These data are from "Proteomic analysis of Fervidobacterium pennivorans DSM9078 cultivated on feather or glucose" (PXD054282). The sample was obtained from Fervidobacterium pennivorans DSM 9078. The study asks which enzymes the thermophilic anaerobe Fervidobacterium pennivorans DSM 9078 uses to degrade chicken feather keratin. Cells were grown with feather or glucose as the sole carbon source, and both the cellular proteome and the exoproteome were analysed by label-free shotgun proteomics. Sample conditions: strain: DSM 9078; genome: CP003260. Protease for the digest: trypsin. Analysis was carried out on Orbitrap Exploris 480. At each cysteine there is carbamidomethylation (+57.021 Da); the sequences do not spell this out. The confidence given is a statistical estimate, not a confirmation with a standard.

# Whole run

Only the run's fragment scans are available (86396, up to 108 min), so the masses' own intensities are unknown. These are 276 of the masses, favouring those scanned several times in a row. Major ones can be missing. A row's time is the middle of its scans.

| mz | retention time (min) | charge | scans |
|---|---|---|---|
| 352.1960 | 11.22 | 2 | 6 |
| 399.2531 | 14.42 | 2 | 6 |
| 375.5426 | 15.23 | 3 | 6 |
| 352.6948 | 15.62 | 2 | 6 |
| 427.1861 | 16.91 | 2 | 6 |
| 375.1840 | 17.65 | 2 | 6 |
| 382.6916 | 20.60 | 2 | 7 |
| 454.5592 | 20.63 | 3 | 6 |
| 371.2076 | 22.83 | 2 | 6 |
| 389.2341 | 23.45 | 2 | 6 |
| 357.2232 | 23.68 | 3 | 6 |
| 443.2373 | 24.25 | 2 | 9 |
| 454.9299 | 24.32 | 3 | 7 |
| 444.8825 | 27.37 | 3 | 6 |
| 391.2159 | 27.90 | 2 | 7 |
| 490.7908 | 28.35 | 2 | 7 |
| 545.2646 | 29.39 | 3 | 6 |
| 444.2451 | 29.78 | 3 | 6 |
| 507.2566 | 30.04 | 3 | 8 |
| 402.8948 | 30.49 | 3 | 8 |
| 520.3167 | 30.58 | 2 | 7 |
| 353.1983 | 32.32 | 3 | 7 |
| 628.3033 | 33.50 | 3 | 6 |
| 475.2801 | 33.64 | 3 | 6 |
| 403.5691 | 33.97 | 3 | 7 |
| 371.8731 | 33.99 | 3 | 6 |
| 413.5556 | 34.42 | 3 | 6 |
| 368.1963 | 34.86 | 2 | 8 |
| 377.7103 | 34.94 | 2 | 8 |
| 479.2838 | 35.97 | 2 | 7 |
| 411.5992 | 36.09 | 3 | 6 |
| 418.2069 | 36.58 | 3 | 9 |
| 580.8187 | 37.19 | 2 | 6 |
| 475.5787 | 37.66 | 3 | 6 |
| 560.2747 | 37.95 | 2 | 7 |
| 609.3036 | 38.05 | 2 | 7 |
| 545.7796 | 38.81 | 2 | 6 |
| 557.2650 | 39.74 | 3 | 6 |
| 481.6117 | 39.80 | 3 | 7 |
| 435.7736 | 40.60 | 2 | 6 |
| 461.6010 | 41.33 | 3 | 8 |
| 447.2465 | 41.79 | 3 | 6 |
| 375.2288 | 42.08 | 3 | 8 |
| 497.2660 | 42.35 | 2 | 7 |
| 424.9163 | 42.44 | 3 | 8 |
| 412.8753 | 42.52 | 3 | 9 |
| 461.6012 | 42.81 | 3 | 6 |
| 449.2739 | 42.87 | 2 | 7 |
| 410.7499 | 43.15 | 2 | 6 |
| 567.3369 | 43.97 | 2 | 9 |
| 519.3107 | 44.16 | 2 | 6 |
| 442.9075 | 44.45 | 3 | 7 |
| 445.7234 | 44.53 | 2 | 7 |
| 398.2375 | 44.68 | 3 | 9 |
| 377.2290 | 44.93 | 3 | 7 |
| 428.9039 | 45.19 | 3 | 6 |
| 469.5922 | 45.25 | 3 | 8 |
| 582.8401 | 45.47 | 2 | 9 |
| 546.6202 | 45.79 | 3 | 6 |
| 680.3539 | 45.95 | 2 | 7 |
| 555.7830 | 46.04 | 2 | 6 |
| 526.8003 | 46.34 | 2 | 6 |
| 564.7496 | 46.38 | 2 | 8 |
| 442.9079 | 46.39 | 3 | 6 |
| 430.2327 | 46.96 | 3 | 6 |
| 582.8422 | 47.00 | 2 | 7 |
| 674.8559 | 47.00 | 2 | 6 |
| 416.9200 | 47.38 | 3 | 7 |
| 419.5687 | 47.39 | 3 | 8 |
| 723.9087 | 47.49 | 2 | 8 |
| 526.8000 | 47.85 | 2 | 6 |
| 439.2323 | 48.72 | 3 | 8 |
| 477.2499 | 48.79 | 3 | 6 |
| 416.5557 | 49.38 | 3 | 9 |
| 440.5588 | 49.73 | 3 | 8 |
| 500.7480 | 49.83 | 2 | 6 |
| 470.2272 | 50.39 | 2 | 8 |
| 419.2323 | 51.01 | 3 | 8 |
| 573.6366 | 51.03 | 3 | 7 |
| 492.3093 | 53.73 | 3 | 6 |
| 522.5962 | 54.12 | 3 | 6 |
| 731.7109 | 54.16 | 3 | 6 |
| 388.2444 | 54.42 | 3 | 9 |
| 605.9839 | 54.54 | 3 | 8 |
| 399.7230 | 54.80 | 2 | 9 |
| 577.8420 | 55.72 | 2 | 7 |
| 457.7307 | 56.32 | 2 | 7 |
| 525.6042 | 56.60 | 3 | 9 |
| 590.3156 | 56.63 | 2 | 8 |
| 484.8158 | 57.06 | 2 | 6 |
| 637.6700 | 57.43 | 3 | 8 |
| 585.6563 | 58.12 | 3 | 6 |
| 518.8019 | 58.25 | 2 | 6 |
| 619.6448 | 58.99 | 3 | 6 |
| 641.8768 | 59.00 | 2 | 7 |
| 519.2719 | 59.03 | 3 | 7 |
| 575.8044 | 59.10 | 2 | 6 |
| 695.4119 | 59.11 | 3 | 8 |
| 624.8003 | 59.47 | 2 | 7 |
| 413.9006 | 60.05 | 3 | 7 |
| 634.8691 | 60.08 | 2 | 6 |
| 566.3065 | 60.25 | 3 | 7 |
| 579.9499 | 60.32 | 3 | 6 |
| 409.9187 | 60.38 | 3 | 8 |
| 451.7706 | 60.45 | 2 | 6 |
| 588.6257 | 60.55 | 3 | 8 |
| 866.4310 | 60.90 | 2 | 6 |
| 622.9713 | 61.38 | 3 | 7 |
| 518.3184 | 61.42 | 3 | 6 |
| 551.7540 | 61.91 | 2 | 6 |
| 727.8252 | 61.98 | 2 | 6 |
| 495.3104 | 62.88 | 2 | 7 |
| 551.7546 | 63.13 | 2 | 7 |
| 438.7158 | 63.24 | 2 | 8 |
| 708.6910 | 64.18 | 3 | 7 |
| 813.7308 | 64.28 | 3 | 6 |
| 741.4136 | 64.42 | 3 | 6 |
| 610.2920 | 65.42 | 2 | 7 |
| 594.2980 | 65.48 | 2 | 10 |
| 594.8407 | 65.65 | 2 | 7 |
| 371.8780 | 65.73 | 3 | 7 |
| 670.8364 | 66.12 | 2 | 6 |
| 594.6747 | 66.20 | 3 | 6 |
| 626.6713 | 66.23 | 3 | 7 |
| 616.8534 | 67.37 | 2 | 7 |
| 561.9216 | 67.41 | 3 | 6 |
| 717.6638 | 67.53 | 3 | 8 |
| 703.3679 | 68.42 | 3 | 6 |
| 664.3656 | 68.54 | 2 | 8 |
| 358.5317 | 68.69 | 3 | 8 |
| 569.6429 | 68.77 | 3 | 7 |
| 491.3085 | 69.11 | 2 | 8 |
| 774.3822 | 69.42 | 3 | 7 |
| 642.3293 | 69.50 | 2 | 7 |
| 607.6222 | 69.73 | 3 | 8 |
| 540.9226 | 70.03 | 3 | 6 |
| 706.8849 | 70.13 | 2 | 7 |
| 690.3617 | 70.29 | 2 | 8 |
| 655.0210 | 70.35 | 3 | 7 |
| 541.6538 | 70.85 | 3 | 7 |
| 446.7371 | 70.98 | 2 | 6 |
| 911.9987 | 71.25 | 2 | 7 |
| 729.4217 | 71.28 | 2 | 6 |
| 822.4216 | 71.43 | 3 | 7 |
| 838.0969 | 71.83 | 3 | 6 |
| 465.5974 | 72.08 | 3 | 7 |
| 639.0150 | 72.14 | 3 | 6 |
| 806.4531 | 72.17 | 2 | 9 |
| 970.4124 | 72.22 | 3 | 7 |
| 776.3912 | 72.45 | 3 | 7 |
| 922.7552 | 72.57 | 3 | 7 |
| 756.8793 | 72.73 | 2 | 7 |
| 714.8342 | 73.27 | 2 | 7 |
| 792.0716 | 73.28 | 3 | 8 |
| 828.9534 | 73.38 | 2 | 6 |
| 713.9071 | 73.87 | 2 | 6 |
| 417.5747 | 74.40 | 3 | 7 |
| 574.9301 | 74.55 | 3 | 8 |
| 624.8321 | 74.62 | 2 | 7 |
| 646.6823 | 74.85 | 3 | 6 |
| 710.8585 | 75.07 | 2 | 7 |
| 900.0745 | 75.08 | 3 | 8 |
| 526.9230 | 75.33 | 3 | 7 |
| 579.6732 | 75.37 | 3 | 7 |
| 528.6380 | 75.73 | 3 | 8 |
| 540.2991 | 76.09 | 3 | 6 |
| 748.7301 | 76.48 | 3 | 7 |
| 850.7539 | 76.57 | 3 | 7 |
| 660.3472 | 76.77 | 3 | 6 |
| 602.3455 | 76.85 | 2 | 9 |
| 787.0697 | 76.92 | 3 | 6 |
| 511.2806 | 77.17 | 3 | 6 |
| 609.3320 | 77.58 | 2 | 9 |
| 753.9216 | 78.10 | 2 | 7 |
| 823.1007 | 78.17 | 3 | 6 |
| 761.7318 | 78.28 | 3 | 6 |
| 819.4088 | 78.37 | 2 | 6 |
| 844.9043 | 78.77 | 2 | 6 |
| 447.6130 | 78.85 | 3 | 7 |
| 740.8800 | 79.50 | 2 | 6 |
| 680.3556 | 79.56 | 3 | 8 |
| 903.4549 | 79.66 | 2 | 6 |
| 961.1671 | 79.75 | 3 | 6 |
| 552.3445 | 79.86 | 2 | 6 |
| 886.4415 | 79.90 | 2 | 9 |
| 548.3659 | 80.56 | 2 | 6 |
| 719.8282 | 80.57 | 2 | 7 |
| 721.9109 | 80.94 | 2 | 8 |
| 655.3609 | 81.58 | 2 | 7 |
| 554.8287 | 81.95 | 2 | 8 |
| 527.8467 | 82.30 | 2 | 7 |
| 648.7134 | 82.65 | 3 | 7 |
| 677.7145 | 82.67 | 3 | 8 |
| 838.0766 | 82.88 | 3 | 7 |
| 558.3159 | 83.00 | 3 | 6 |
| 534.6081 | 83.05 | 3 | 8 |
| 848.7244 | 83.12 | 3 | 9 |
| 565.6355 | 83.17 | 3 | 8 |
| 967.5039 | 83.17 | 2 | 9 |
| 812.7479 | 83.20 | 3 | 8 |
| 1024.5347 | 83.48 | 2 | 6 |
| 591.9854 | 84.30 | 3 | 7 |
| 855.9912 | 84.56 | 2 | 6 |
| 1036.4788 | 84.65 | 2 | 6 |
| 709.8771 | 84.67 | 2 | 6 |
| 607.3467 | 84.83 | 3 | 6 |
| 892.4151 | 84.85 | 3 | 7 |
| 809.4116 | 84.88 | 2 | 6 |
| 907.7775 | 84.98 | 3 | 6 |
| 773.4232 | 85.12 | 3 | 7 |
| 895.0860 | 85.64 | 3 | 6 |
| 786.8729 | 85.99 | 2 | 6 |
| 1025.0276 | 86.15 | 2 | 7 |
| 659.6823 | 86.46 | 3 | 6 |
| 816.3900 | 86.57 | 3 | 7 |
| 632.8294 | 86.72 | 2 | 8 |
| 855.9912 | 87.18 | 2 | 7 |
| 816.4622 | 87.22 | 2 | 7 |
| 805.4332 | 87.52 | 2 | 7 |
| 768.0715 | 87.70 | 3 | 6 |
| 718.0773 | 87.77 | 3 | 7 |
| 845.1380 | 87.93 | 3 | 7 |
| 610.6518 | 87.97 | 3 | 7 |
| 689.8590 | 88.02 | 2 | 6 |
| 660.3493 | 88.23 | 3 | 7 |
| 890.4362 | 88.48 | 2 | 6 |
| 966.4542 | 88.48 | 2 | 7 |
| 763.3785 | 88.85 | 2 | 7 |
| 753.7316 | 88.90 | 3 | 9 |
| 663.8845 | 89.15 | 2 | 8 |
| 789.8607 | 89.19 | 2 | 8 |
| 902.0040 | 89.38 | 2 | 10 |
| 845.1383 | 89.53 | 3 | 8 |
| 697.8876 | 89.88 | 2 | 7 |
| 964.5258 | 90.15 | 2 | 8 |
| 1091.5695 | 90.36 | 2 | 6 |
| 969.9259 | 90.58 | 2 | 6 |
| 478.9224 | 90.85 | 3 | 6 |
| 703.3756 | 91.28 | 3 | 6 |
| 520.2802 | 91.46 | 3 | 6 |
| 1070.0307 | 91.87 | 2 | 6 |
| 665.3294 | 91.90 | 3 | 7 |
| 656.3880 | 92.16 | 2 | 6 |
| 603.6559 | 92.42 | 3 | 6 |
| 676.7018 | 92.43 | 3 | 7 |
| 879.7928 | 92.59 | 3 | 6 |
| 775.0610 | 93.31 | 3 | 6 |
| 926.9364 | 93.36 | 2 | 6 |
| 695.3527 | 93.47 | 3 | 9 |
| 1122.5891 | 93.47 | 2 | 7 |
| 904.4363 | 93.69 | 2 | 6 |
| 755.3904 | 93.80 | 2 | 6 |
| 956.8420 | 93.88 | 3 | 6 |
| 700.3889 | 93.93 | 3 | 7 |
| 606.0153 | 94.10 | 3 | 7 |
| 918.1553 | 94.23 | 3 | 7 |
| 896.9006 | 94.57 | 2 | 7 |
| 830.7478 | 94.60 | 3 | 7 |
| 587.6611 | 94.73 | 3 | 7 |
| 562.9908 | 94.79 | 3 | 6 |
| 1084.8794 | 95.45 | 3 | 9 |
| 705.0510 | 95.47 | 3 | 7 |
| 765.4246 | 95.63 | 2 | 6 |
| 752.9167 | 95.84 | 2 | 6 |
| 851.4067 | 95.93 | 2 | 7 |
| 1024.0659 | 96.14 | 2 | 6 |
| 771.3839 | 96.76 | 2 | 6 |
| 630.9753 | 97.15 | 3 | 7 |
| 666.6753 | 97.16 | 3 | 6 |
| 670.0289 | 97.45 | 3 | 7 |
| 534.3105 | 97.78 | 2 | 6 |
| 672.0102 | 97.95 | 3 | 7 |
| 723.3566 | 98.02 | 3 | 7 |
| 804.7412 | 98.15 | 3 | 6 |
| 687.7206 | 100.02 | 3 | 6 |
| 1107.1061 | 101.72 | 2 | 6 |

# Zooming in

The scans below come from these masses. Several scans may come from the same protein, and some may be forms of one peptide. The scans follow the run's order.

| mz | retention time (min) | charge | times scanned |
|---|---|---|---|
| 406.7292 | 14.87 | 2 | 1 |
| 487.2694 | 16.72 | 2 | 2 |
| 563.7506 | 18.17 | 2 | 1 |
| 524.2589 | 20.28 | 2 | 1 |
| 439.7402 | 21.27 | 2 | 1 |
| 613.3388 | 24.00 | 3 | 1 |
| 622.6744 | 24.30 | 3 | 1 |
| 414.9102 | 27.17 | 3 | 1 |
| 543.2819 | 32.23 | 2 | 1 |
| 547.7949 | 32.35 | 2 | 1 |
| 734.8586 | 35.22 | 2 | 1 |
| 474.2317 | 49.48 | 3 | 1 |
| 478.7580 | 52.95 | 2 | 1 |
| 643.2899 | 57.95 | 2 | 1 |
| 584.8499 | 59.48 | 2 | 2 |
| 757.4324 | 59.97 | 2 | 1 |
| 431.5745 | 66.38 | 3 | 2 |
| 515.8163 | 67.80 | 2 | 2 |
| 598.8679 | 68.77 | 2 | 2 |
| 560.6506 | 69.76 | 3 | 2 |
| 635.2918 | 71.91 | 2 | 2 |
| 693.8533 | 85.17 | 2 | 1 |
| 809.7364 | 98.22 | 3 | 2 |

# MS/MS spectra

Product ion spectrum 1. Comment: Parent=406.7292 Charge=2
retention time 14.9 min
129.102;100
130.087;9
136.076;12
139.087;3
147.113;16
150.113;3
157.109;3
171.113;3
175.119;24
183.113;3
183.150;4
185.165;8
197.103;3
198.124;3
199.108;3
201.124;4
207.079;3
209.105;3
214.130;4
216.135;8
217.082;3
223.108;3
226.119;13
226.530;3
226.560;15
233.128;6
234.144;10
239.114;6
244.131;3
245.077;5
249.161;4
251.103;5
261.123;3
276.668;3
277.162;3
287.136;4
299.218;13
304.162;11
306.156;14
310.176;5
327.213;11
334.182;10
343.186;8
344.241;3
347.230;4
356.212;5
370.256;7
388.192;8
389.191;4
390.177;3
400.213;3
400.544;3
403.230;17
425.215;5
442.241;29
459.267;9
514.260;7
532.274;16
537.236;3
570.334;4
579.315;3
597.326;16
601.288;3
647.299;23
Labelled peaks:
  129.102 y1-H2O
  130.087 y1-NH3
  136.076 imm. Y
  147.113 y1
  198.124 b2-H2O
  199.108 b2-NH3
  216.135 b2
  234.144 y2
  347.230 y3
  579.315 b5
  597.326 y5
ID: SKSYLSK (strong)

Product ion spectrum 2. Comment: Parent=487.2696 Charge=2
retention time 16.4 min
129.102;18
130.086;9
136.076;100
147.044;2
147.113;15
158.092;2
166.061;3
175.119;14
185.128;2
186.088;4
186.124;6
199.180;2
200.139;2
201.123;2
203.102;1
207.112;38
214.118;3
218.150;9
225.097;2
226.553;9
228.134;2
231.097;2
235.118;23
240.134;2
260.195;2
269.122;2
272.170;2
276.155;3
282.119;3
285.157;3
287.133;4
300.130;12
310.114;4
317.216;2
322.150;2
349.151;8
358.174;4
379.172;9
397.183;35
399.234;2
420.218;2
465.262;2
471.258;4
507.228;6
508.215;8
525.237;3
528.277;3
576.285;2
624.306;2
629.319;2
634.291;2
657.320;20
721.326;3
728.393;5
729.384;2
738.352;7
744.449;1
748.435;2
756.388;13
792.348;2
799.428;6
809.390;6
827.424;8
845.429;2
Labelled peaks:
  129.102 y1-H2O
  130.086 y1-NH3
  147.113 y1
  200.139 y2-H2O
  201.123 y2-NH3
  218.150 y2
  317.216 y3
  399.234 b3
  528.277 b4
  657.320 b5
  728.393 a6
  756.388 b6
  799.428 a7
  827.424 b7
ID: RLEEEVAK (very strong)

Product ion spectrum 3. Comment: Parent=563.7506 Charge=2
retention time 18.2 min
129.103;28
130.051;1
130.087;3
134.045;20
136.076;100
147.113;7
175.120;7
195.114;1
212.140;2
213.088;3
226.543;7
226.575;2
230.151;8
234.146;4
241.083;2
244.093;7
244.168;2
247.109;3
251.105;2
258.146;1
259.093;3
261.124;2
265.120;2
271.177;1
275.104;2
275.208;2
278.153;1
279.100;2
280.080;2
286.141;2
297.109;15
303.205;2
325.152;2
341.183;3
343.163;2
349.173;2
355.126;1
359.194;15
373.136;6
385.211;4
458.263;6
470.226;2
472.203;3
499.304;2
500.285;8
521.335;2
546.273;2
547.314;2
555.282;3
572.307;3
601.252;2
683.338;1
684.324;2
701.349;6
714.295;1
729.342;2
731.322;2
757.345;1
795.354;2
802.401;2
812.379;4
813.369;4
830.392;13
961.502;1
Labelled peaks:
  134.045 y1
  136.076 imm. Y
  212.140 b2-H2O
  230.151 b2
  241.083 int(EE-H2O)
  244.093 int(NE)
  258.146 int(KE)
  259.093 int(EE)
  279.100 y2-H2O
  297.109 y2
  325.152 int(EVN-H2O)
  341.183 b3-H2O
  343.163 int(EVN)
  355.126 int(NEE-H2O)
  359.194 b3
  373.136 int(NEE)
  458.263 b4
  472.203 int(EVNE)
  555.282 b5-NH3
  572.307 b5
  683.338 b6-H2O
  684.324 b6-NH3
  701.349 b6
  802.401 a7
  812.379 b7-H2O
  813.369 b7-NH3
  830.392 b7
ID: TKEVNEEYD (very strong)

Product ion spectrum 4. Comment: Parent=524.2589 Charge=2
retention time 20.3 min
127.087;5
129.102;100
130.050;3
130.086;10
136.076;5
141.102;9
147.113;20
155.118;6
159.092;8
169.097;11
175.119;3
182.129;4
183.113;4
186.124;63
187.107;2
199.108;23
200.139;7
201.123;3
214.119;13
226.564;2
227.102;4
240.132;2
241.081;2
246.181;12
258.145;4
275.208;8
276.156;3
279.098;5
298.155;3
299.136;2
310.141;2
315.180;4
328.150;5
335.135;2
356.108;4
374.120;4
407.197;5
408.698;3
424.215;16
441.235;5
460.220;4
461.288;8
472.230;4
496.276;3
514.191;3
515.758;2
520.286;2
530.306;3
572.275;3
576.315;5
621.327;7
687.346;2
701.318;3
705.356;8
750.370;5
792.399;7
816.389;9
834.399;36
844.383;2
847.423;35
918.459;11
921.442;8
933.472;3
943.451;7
Labelled peaks:
  129.102 y1-H2O
  130.086 y1-NH3
  147.113 y1
  159.092 imm. W
  186.124 a2
  214.119 b2
  275.208 y2
  356.108 int(EED-H2O)
  374.120 int(EED)
  408.698 y6-H2O^2
  461.288 y3
  576.315 y4
  687.346 y5-H2O
  705.356 y5
  816.389 y6-H2O
  834.399 y6
  933.472 y7
ID: NVEEDWKK (very strong)

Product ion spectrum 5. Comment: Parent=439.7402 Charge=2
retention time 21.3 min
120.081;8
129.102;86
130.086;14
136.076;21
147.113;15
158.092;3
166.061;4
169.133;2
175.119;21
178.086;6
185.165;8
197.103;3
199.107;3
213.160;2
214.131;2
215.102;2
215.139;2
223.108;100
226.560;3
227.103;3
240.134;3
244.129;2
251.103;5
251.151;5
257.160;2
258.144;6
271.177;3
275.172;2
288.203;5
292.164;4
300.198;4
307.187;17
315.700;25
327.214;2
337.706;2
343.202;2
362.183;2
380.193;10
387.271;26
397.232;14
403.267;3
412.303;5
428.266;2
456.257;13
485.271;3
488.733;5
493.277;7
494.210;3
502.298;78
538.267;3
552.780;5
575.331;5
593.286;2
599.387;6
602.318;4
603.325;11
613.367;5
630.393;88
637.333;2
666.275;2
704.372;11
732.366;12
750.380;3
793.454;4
Labelled peaks:
  120.081 imm. F
  129.102 y1-H2O
  130.086 y1-NH3
  147.113 y1
  197.103 b2-NH3
  214.131 b2
  258.144 y2-H2O
  327.214 b3
  456.257 b4
  575.331 a5
  603.325 b5
  704.372 a6
  732.366 b6
ID: GRIEFEK (strong)
Likely interfering peptide: IHELPEPVKQK, charge 3, m/z 439.92; its peaks: b2 251.151, y2 275.172, b3 380.193, y3 403.267, b4 493.277, y5 599.387

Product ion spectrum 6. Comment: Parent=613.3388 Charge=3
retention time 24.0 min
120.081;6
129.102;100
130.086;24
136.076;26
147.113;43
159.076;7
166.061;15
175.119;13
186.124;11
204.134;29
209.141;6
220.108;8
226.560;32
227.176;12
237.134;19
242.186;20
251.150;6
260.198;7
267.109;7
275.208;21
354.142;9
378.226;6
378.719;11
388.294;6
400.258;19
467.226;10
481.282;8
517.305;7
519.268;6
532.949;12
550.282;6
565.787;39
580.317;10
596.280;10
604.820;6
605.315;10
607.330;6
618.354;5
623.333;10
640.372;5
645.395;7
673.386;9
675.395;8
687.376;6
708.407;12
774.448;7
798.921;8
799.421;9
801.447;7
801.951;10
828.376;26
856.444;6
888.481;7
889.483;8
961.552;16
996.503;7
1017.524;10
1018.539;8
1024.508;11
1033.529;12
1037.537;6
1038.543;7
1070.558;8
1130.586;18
Labelled peaks:
  129.102 y1-H2O
  130.086 y1-NH3
  147.113 y1
  242.186 b2
  260.198 y2
  354.142 int(HES)
  378.226 y6-H2O^2
  378.719 y6-NH3^2
  467.226 int(LHES)
  517.305 y4
  532.949 y13^3
  607.330 precursor-H2O^3
  645.395 y5
  708.407 b6
  798.921 y13^2
  799.421 y13^2+i
  888.481 y7
  889.483 y7+i
  1017.524 y8
  1130.586 y9
ID: KLHESLIEDQKEQIK (very strong)

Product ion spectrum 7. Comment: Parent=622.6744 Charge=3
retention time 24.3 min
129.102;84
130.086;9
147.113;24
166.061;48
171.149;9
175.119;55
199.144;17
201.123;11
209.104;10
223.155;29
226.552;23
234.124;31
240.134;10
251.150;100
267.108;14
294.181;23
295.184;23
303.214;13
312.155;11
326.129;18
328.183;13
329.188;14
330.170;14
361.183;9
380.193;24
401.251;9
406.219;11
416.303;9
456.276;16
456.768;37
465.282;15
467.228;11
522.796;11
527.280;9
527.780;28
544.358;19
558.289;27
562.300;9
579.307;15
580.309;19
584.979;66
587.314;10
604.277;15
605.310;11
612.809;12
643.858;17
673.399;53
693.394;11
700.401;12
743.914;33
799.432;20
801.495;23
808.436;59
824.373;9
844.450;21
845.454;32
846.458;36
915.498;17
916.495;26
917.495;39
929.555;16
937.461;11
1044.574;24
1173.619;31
Labelled peaks:
  175.119 y1
  201.123 int(SL)
  223.155 a2
  251.150 b2
  267.108 int(HE)
  303.214 y2
  380.193 b3
  401.251 y6^2
  416.303 y3
  456.276 y7-H2O^2
  456.768 y7-NH3^2
  465.282 y7^2
  467.228 b4
  522.796 y8^2
  544.358 y4
  562.300 b5-H2O
  580.309 b5
  584.979 y14^3
  587.314 y9^2
  643.858 y10^2
  673.399 y5
  693.394 b6
  700.401 y11^2
  743.914 y12^2
  799.432 y13-H2O^2
  801.495 y6
  808.436 y13^2
  846.458 b14^2
  929.555 y7
  937.461 b8
  1044.574 y8
  1173.619 y9
ID: LHESLIEDQKEQIKR (very strong)

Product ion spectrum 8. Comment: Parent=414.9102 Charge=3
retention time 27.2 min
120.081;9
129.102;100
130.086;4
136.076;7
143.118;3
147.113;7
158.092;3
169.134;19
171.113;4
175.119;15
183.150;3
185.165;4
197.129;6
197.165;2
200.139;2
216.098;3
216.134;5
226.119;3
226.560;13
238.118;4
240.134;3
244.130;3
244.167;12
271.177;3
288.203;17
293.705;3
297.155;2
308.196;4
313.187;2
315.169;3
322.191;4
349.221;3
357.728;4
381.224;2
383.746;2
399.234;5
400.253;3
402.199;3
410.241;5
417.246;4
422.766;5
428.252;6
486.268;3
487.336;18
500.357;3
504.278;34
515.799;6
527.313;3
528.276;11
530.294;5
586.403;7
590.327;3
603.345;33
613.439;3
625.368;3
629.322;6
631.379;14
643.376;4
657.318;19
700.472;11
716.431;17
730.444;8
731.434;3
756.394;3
Against scan 2, this peptide measures about 269.18 Da heavier. Shared peaks include that scan's b3, b4, b5 and b6. Shifted by that mass: that scan's y2 to 487.336 (y4 here), y3 to 586.403 (y5 here).
Labelled peaks:
  158.092 y1-NH3
  175.119 y1
  200.139 y3-NH3^2
  244.167 y4^2
  271.177 y2-NH3
  288.203 y2
  293.705 y5^2
  349.221 y6-H2O^2
  381.224 b3-H2O
  399.234 b3
  428.252 int(EVAK)
  487.336 y4
  528.276 b4
  586.403 y5
  629.322 a5
  657.318 b5
  756.394 b6
ID: RLEEEVAKLR (very strong)
Likely interfering peptide: SKADKLVSELR, charge 3, m/z 415.91; its peaks: b2 216.134, b4 402.199, y3 417.246, y4 504.278, b5 530.294, y5 603.345, b6 643.376, y6 716.431

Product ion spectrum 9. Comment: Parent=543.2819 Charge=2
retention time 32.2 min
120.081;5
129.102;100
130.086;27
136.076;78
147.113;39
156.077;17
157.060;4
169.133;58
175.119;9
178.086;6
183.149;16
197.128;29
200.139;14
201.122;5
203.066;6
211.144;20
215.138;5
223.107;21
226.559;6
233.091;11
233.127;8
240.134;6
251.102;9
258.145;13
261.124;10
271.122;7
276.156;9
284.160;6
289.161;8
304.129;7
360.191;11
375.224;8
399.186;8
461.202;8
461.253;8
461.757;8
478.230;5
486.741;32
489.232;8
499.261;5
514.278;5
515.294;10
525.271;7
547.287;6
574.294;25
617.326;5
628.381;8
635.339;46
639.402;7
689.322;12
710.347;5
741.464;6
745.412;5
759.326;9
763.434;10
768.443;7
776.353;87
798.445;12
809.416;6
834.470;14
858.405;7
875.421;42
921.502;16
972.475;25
Labelled peaks:
  183.149 a2
  211.144 b2
  284.160 int(PVS)
  289.161 y2
  399.186 int(PVSD)
  478.230 y9-NH3^2
  486.741 y9^2
  574.294 y5
  689.322 y6
  759.326 y7-NH3
  776.353 y7
  875.421 y8
  972.475 y9
ID: IPVSDIGDRN (very strong)

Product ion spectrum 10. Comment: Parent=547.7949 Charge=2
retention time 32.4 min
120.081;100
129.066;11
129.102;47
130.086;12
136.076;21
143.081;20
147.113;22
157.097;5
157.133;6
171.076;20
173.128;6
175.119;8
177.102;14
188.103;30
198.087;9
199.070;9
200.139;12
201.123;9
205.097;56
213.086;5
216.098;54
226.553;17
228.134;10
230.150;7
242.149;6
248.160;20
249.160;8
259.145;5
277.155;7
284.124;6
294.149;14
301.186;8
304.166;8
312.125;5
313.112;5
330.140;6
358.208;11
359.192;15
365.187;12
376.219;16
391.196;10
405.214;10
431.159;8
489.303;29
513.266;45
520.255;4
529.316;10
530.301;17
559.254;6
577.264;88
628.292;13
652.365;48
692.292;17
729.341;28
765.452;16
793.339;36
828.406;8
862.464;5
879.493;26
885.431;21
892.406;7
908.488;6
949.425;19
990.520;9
Labelled peaks:
  129.102 y1-H2O
  130.086 y1-NH3
  136.076 imm. Y
  147.113 y1
  188.103 a2
  198.087 b2-H2O
  199.070 b2-NH3
  216.098 b2
  230.150 y2-H2O
  248.160 y2
  313.112 b3-NH3
  330.140 b3
  358.208 y3-H2O
  359.192 y3-NH3
  376.219 y3
  391.196 int(NIY)
  489.303 y4
  652.365 y5
  765.452 y6
  862.464 y7-NH3
  879.493 y7
ID: NTNIYLQTK (very strong)
Likely interfering peptide: FGVTDPDAM(ox)K, charge 2, m/z 548.75; its peaks: b2 205.097, y2 294.149, b3 304.166, y3 365.187, b4 405.214, y5 577.264, y6 692.292, y7 793.339, y8 892.406, y9 949.425

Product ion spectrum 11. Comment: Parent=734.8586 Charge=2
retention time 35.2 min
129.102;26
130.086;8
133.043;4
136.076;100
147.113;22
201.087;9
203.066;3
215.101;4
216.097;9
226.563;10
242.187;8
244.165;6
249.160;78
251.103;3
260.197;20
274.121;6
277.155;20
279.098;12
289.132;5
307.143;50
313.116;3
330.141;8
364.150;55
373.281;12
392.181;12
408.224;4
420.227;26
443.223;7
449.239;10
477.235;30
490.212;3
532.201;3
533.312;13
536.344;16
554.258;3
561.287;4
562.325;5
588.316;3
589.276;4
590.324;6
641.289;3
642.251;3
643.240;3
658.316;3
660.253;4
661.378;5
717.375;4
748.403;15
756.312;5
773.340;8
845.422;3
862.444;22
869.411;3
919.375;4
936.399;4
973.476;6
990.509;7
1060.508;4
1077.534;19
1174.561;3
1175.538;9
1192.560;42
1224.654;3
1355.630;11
Labelled peaks:
  129.102 y1-H2O
  130.086 y1-NH3
  133.043 imm. C(cam)
  136.076 imm. Y
  147.113 y1
  203.066 int(DS)
  216.097 int(SQ)
  249.160 a2
  251.103 int(YD-CO)
  274.121 int(IC)
  277.155 b2
  279.098 int(YD)
  289.132 y2-H2O
  307.143 y2
  330.141 int(SQN)
  392.181 b3
  420.227 y3
  443.223 int(NSQI)
  533.312 y4
  748.403 y6
  845.422 y7-NH3
  862.444 y7
  919.375 b8-NH3
  936.399 b8
  973.476 y8-NH3
  990.509 y8
  1060.508 y9-NH3
  1077.534 y9
  1174.561 y10-H2O
  1175.538 y10-NH3
  1192.560 y10
  1355.630 y11
ID: IYDSQNSQIICK (very strong)

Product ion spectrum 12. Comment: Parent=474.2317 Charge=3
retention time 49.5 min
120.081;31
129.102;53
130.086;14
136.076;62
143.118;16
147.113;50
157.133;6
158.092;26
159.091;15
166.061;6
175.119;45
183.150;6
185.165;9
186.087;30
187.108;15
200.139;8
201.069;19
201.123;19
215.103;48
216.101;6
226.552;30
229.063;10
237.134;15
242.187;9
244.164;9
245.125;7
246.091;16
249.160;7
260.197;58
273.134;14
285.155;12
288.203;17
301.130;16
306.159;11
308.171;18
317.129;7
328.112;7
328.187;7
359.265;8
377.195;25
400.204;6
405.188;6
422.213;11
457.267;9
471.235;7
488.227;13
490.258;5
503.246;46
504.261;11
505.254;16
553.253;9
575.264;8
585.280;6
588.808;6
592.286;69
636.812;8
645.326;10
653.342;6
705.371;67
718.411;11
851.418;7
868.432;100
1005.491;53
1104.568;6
Labelled peaks:
  136.076 imm. Y
  158.092 y1-NH3
  175.119 y1
  186.087 int(NA)
  201.123 int(IS)
  229.063 b2-NH3
  237.134 int(VH)
  246.091 b2
  273.134 int(HY-CO)
  285.155 int(NAV)
  301.130 int(HY)
  306.159 y2
  308.171 int(AVH)
  317.129 b3
  377.195 y3
  422.213 int(NAVH)
  471.235 int(AVHY)
  488.227 y4-NH3
  503.246 y8^2
  505.254 y4
  553.253 b5
  575.264 y5-NH3
  592.286 y5
  636.812 y11-NH3^2
  645.326 y11^2
  705.371 y6
  851.418 y7-NH3
  868.432 y7
  1005.491 y8
  1104.568 y9
ID: MNAVHYISQAMR (very strong)

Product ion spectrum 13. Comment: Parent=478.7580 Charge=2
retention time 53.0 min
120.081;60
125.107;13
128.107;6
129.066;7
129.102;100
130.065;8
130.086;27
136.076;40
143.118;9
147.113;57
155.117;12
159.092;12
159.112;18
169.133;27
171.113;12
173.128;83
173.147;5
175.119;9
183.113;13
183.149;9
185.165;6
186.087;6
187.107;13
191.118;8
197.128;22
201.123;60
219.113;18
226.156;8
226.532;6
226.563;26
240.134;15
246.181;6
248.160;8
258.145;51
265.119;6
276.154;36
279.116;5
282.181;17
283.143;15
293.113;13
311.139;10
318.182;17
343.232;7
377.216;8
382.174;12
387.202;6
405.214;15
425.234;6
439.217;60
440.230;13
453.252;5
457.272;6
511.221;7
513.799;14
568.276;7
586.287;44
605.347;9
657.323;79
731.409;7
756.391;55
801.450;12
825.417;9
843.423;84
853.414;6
Labelled peaks:
  120.081 imm. F
  129.102 y1-H2O
  130.086 y1-NH3
  136.076 imm. Y
  143.118 int(VA-CO)
  147.113 y1
  159.112 int(SV-CO)
  171.113 int(VA)
  173.128 a2
  183.113 b2-H2O
  187.107 int(SV)
  191.118 int(AF-CO)
  201.123 b2
  219.113 int(AF)
  258.145 y2-H2O
  265.119 int(YE-CO)
  276.154 y2
  282.181 b3-H2O
  283.143 int(FY-CO)
  293.113 int(YE)
  311.139 int(FY)
  318.182 int(VAF)
  382.174 int(AFY)
  405.214 int(SVAF)
  439.217 y3
  511.221 int(AFYE)
  568.276 y4-H2O
  586.287 y4
  657.323 y5
  756.391 y6
  825.417 y7-H2O
  843.423 y7
ID: LSVAFYEK (very strong)

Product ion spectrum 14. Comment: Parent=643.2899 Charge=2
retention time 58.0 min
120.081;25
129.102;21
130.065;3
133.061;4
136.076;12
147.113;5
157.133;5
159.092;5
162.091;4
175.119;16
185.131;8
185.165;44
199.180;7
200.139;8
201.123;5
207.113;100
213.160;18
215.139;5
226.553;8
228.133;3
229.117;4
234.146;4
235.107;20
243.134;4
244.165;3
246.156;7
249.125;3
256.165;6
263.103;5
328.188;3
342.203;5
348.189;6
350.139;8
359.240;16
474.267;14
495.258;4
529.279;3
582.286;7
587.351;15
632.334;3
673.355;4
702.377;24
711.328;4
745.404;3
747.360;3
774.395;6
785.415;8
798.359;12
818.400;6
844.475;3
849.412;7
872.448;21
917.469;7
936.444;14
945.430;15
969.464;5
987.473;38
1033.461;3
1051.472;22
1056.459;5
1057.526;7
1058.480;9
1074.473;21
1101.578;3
Labelled peaks:
  120.081 imm. F
  175.119 y1
  201.123 int(DL-CO)
  207.113 a2
  229.117 int(DL)
  235.107 b2
  246.156 y2
  263.103 int(FD)
  359.240 y3
  474.267 y4
  587.351 y5
  702.377 y6
  785.415 y7-CH4SO
  849.412 y7
  872.448 y8-CH4SO
  936.444 y8
  987.473 y9-CH4SO
  1033.461 y9-H2O
  1051.472 y9
ID: SFDSM(ox)DLDLAR (very strong)
Likely interfering peptide: VIEFSESFNSK, charge 2, m/z 643.82; its peaks: y1 147.113, b2 213.160, y2 234.146, b3 342.203, y3 348.189, y4 495.258, y5 582.286, y6 711.328, y7 798.359, y8 945.430, y9 1074.473

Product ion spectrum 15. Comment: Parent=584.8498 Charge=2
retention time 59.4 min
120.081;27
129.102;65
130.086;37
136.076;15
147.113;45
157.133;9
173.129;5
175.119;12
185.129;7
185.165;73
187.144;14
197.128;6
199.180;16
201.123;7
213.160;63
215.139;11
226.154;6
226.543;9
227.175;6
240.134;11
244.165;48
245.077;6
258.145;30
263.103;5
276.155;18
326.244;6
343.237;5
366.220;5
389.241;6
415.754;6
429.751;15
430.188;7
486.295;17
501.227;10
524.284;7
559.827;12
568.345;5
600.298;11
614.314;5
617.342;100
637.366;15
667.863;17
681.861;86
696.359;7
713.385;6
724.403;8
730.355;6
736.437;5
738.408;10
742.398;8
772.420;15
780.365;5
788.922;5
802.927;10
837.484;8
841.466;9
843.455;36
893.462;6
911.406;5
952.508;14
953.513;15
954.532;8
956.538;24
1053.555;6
Labelled peaks:
  129.102 y1-H2O
  130.086 y1-NH3
  147.113 y1
  185.165 a2
  213.160 b2
  226.154 y2-H2O
  244.165 y2
  343.237 y3
  956.538 y9
ID: VIGILTNDVPK (very weak); else VGIILTNDVPK (very weak)
Likely interfering peptide: LTDTVLSVYR, charge 2, m/z 583.82; its peaks: y1 175.119, b2 215.139, y4 524.284, y5 637.366, y6 736.437, y7 837.484, y8 952.508, y9 1053.555

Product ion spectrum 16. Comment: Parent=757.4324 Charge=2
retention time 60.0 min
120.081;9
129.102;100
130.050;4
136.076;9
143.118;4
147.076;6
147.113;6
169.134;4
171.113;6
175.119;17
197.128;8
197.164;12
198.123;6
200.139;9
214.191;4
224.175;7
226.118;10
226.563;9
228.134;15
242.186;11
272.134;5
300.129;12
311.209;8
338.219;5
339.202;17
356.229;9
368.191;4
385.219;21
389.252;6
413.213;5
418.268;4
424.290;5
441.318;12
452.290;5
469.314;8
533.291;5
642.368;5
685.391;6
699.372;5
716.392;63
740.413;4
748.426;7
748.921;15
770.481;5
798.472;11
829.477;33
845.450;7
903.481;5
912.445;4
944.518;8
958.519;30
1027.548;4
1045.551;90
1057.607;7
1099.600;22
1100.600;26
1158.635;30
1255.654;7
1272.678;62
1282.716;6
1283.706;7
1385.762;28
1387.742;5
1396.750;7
Labelled peaks:
  175.119 y1
  200.139 int(LN-CO)
  214.191 a2
  224.175 b2-H2O
  228.134 int(LN)
  242.186 b2
  338.219 b3-H2O
  339.202 b3-NH3
  356.229 b3
  389.252 y3
  441.318 a4
  452.290 b4-NH3
  469.314 b4
  685.391 b6
  699.372 y6-NH3
  716.392 y6
  748.426 precursor-H2O^2
  748.921 precursor-NH3^2
  770.481 a7
  798.472 b7
  829.477 y7
  958.519 y8
  1027.548 y9-H2O
  1045.551 y9
  1158.635 y10
  1255.654 y11-NH3
  1272.678 y11
  1385.762 y12
ID: KLNLSELPTETLR (very strong)

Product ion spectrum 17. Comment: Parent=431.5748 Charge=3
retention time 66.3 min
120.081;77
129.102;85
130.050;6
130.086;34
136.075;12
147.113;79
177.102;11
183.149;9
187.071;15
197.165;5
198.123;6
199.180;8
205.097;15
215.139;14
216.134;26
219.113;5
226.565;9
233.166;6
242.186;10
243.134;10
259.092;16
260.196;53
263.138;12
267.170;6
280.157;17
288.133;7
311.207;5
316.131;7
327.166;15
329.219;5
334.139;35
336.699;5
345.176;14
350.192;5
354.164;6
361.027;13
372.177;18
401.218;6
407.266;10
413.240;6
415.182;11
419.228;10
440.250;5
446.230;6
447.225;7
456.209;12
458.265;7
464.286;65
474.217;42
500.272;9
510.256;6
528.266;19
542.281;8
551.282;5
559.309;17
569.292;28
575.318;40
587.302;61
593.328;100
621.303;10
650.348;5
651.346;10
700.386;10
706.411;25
Labelled peaks:
  120.081 imm. F
  129.102 y1-H2O
  130.086 y1-NH3
  147.113 y1
  177.102 int(GF-CO)
  187.071 int(EG)
  198.123 b2-H2O
  205.097 int(GF)
  215.139 int(EL-CO)
  216.134 b2
  242.186 y2-H2O
  243.134 int(EL)
  259.092 int(EE)
  260.196 y2
  316.131 int(EGF-H2O)
  327.166 b3-H2O
  334.139 int(EGF)
  345.176 b3
  354.164 int(EEL-H2O)
  372.177 int(EEL)
  407.266 y3
  413.240 int(LLEG)
  447.225 int(LEGF)
  456.209 b4-H2O
  464.286 y4
  474.217 b4
  500.272 int(KEEL)
  559.309 a5
  569.292 b5-H2O
  575.318 y5-H2O
  587.302 b5
  593.328 y5
  700.386 b6
  706.411 y6
ID: SKEELLEGFLK (very strong)

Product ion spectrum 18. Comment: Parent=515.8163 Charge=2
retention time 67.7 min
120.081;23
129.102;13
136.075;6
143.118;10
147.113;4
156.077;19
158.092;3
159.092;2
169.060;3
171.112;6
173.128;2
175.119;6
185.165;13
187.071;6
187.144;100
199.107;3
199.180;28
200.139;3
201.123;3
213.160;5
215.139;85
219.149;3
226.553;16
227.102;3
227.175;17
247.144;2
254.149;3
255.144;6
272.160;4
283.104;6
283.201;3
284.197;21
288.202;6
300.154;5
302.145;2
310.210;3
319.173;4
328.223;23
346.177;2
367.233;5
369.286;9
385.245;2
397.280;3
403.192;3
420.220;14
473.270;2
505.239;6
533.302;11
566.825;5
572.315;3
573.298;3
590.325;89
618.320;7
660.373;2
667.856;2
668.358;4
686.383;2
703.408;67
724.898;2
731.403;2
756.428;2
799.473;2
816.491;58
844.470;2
Labelled peaks:
  143.118 int(LG-CO)
  158.092 y1-NH3
  171.112 int(LG)
  175.119 y1
  187.144 a2
  199.180 int(LL-CO)
  215.139 b2
  227.175 int(LL)
  254.149 int(GLT-H2O)
  272.160 int(GLT)
  284.197 int(LLG)
  302.145 y3-NH3
  310.210 b3-H2O
  319.173 y3
  328.223 b3
  385.245 int(LGLT)
  397.280 int(LLLG)
  403.192 y4-NH3
  420.220 y4
  533.302 y5
  572.315 y6-H2O
  573.298 y6-NH3
  590.325 y6
  686.383 y7-NH3
  703.408 y7
  799.473 y8-NH3
  816.491 y8
ID: TLLLGLTSGR (very strong)

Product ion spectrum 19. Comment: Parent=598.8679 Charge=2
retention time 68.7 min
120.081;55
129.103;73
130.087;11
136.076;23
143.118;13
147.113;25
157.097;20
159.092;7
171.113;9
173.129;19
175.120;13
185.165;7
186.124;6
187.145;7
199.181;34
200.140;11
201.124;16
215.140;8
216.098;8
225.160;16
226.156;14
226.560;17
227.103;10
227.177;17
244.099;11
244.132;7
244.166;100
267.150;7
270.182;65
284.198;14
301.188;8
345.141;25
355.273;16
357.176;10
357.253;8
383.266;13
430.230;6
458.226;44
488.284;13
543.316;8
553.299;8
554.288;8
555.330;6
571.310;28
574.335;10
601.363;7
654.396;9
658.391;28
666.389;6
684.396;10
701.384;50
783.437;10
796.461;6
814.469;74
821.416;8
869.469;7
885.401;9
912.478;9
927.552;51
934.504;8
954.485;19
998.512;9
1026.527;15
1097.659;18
Labelled peaks:
  129.103 a2
  130.087 y1-NH3
  143.118 int(GI-CO)
  147.113 y1
  157.097 b2
  171.113 int(GI)
  187.145 int(LT-CO)
  199.181 int(II-CO)
  215.140 int(LT)
  216.098 int(TN)
  226.156 y2-H2O
  227.177 int(II)
  244.166 y2
  270.182 b3
  284.198 int(GII)
  345.141 int(TNE)
  355.273 a4
  357.176 int(NEI)
  357.253 y3
  383.266 b4
  458.226 int(LTNE)
  701.384 y6
  796.461 y7-H2O
  814.469 y7
  927.552 y8
  1097.659 y10
ID: VGIILTNEIPK (very strong)

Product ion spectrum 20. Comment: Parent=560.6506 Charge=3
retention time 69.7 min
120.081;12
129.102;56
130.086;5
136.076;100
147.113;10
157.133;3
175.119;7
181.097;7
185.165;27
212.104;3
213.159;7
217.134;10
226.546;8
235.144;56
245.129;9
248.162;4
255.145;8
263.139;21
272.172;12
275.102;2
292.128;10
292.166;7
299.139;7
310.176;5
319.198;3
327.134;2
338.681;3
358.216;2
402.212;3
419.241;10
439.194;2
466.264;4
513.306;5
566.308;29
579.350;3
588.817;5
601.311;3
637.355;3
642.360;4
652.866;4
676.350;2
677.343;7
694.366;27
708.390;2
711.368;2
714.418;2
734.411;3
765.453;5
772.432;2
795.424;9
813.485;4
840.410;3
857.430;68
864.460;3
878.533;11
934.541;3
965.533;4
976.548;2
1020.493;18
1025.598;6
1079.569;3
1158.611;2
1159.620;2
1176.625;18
Labelled peaks:
  120.081 imm. F
  129.102 y1-H2O
  130.086 y1-NH3
  136.076 imm. Y
  147.113 y1
  185.165 a2
  213.159 b2
  248.162 y2
  319.198 y3
  358.216 b6^2
  466.264 y4
  579.350 y5
  588.817 y11^2
  652.866 y12^2
  708.390 y6
  772.432 b7
  795.424 y7
  965.533 y9
  1079.569 y10
  1158.611 y11-H2O
  1159.620 y11-NH3
  1176.625 y11
ID: IVYKPNGLSELFATK (very strong)
Likely interfering peptide: VYYQFFPR, charge 2, m/z 560.28; its peaks: y1 175.119, b2 263.139, y2 272.172, y3 419.241, y4 566.308, y5 694.366, y6 857.430, y7 1020.493

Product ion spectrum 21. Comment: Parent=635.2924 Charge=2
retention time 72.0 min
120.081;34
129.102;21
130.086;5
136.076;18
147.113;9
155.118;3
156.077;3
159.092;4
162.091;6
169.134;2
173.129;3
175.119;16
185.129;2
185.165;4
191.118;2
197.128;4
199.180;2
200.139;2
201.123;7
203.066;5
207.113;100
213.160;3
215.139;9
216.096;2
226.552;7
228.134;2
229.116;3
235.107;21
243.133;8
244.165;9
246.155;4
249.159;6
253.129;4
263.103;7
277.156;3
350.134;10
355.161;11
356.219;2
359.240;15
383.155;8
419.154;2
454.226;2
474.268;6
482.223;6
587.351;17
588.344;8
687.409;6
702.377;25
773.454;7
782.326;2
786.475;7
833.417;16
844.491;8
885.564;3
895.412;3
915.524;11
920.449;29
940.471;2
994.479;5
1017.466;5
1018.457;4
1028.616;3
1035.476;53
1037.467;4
Compared with scan 14, this peptide measures about 15.99 Da lighter. The peaks in common include that scan's b2, y1, y2, y3, y4, y5 and y6. Shifted by that mass: that scan's y7 to 833.417, y8 to 920.449, y9 to 1035.476.
Labelled peaks:
  120.081 imm. F
  175.119 y1
  185.129 int(LA)
  201.123 int(DL-CO)
  203.066 int(DS)
  207.113 a2
  229.116 int(DL)
  235.107 b2
  246.155 y2
  263.103 int(FD)
  350.134 b3
  359.240 y3
  419.154 b4-H2O
  474.268 y4
  587.351 y5
  702.377 y6
  833.417 y7
  920.449 y8
  1017.466 y9-H2O
  1018.457 y9-NH3
  1035.476 y9
ID: SFDSMDLDLAR (very strong)
Likely interfering peptide: ELIAAGSLIVER, charge 2, m/z 635.87; its peaks: b2 243.133, b3 356.219, y7 773.454, y8 844.491, y9 915.524

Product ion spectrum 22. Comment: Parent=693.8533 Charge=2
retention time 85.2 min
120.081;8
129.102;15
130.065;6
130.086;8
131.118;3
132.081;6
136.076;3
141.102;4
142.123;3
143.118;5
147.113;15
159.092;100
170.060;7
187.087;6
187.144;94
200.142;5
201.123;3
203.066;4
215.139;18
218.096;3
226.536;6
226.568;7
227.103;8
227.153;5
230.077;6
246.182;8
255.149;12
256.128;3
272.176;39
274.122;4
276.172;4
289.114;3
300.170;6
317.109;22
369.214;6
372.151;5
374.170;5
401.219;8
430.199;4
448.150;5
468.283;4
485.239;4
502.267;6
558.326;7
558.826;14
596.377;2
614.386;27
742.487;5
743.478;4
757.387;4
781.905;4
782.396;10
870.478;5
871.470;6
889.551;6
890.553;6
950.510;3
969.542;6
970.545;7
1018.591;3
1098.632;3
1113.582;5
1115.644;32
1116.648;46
Labelled peaks:
  120.081 imm. F
  129.102 y1-H2O
  130.086 y1-NH3
  136.076 imm. Y
  147.113 y1
  274.122 b2
  950.510 y8
  1113.582 y9
ID: ICYALTEIFEK (strong)
Likely interfering peptide: TLWISDNMPEFKPSALVK, charge 3, m/z 692.70; its peaks: b2 215.139, y2 246.182, b3 401.219, y6 614.386, y7 742.487, y8 889.551, y9 1018.591, y10 1115.644

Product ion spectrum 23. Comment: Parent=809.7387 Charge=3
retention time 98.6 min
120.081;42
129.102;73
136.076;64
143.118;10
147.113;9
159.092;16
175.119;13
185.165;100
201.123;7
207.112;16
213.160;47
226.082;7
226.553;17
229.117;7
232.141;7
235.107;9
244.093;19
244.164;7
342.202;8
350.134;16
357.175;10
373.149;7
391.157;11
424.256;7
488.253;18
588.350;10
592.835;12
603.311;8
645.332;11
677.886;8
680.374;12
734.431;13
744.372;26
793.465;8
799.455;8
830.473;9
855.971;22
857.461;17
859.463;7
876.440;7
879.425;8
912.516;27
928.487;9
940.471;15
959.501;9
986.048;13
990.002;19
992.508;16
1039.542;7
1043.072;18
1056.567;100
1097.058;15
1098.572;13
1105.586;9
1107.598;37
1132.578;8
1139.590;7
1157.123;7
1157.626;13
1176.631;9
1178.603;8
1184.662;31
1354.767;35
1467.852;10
Labelled peaks:
  136.076 imm. Y
  175.119 y1
  207.112 a2
  235.107 b2
  350.134 b3
  645.332 y5
  859.463 y7
  876.440 y14^2
  940.471 y15^2
  990.002 y16^2
  1039.542 y17^2
  1097.058 y18^2
  1132.578 y19^2
ID: YADVVQYLREEAMTLEINNR (strong)
Likely interfering peptide: IVENFLNEIGIKPEELSAVVGR, charge 3, m/z 809.45; its peaks: b2 213.160, y2 232.141, b3 342.202, y6 588.350, b5 603.311, y8 830.473, y10 1056.567, y11 1184.662, y13 1354.767, y14 1467.852

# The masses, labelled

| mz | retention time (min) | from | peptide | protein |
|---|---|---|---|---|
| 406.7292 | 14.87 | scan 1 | SKSYLSK | histidine kinase (H9UDJ0) |
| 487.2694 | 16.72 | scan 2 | RLEEEVAK | histidine kinase (H9UDJ0) |
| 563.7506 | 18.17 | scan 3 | TKEVNEEYD | histidine kinase (H9UDJ0) |
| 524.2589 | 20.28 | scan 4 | NVEEDWKK | histidine kinase (H9UDJ0) |
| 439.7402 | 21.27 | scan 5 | GRIEFEK | histidine kinase (H9UDJ0) |
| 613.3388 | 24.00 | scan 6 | KLHESLIEDQKEQIK | histidine kinase (H9UDJ0) |
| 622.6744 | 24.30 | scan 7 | LHESLIEDQKEQIKR | histidine kinase (H9UDJ0) |
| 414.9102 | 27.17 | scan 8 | RLEEEVAKLR | histidine kinase (H9UDJ0) |
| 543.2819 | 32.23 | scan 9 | IPVSDIGDRN | histidine kinase (H9UDJ0) |
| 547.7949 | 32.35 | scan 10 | NTNIYLQTK | histidine kinase (H9UDJ0) |
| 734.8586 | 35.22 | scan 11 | IYDSQNSQIICK | histidine kinase (H9UDJ0) |
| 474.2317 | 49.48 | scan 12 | MNAVHYISQAMR | histidine kinase (H9UDJ0) |
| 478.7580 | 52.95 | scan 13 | LSVAFYEK | histidine kinase (H9UDJ0) |
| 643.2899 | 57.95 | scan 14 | SFDSM(ox)DLDLAR | histidine kinase (H9UDJ0) |
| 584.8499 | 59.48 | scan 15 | VIGILTNDVPK (only a guess) | - |
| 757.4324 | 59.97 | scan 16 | KLNLSELPTETLR | histidine kinase (H9UDJ0) |
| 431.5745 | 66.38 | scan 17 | SKEELLEGFLK | histidine kinase (H9UDJ0) |
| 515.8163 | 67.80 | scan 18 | TLLLGLTSGR | histidine kinase (H9UDJ0) |
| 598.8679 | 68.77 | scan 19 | VGIILTNEIPK | histidine kinase (H9UDJ0) |
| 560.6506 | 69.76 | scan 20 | IVYKPNGLSELFATK | histidine kinase (H9UDJ0) |
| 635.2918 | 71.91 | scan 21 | SFDSMDLDLAR | histidine kinase (H9UDJ0) |
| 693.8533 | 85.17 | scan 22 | ICYALTEIFEK | histidine kinase (H9UDJ0) |
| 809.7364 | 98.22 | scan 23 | YADVVQYLREEAMTLEINNR | histidine kinase (H9UDJ0) |

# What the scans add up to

- Scans 1, 2, 3, 4, 5, 6, 7, 8, 9, 10, 11, 12, 13, 14, 16, 17, 18, 19, 20, 21, 22 and 23: 21 peptides of histidine kinase (Ferpe_1515, H9UDJ0). These scans cover residues 6-16, 39-46, 65-74, 108-118, 143-149, 165-175, 192-200, 203-227, 235-249, 270-289, 300-316, 320-347, 358-367, 398-405 and 413-432 of its 909 residues.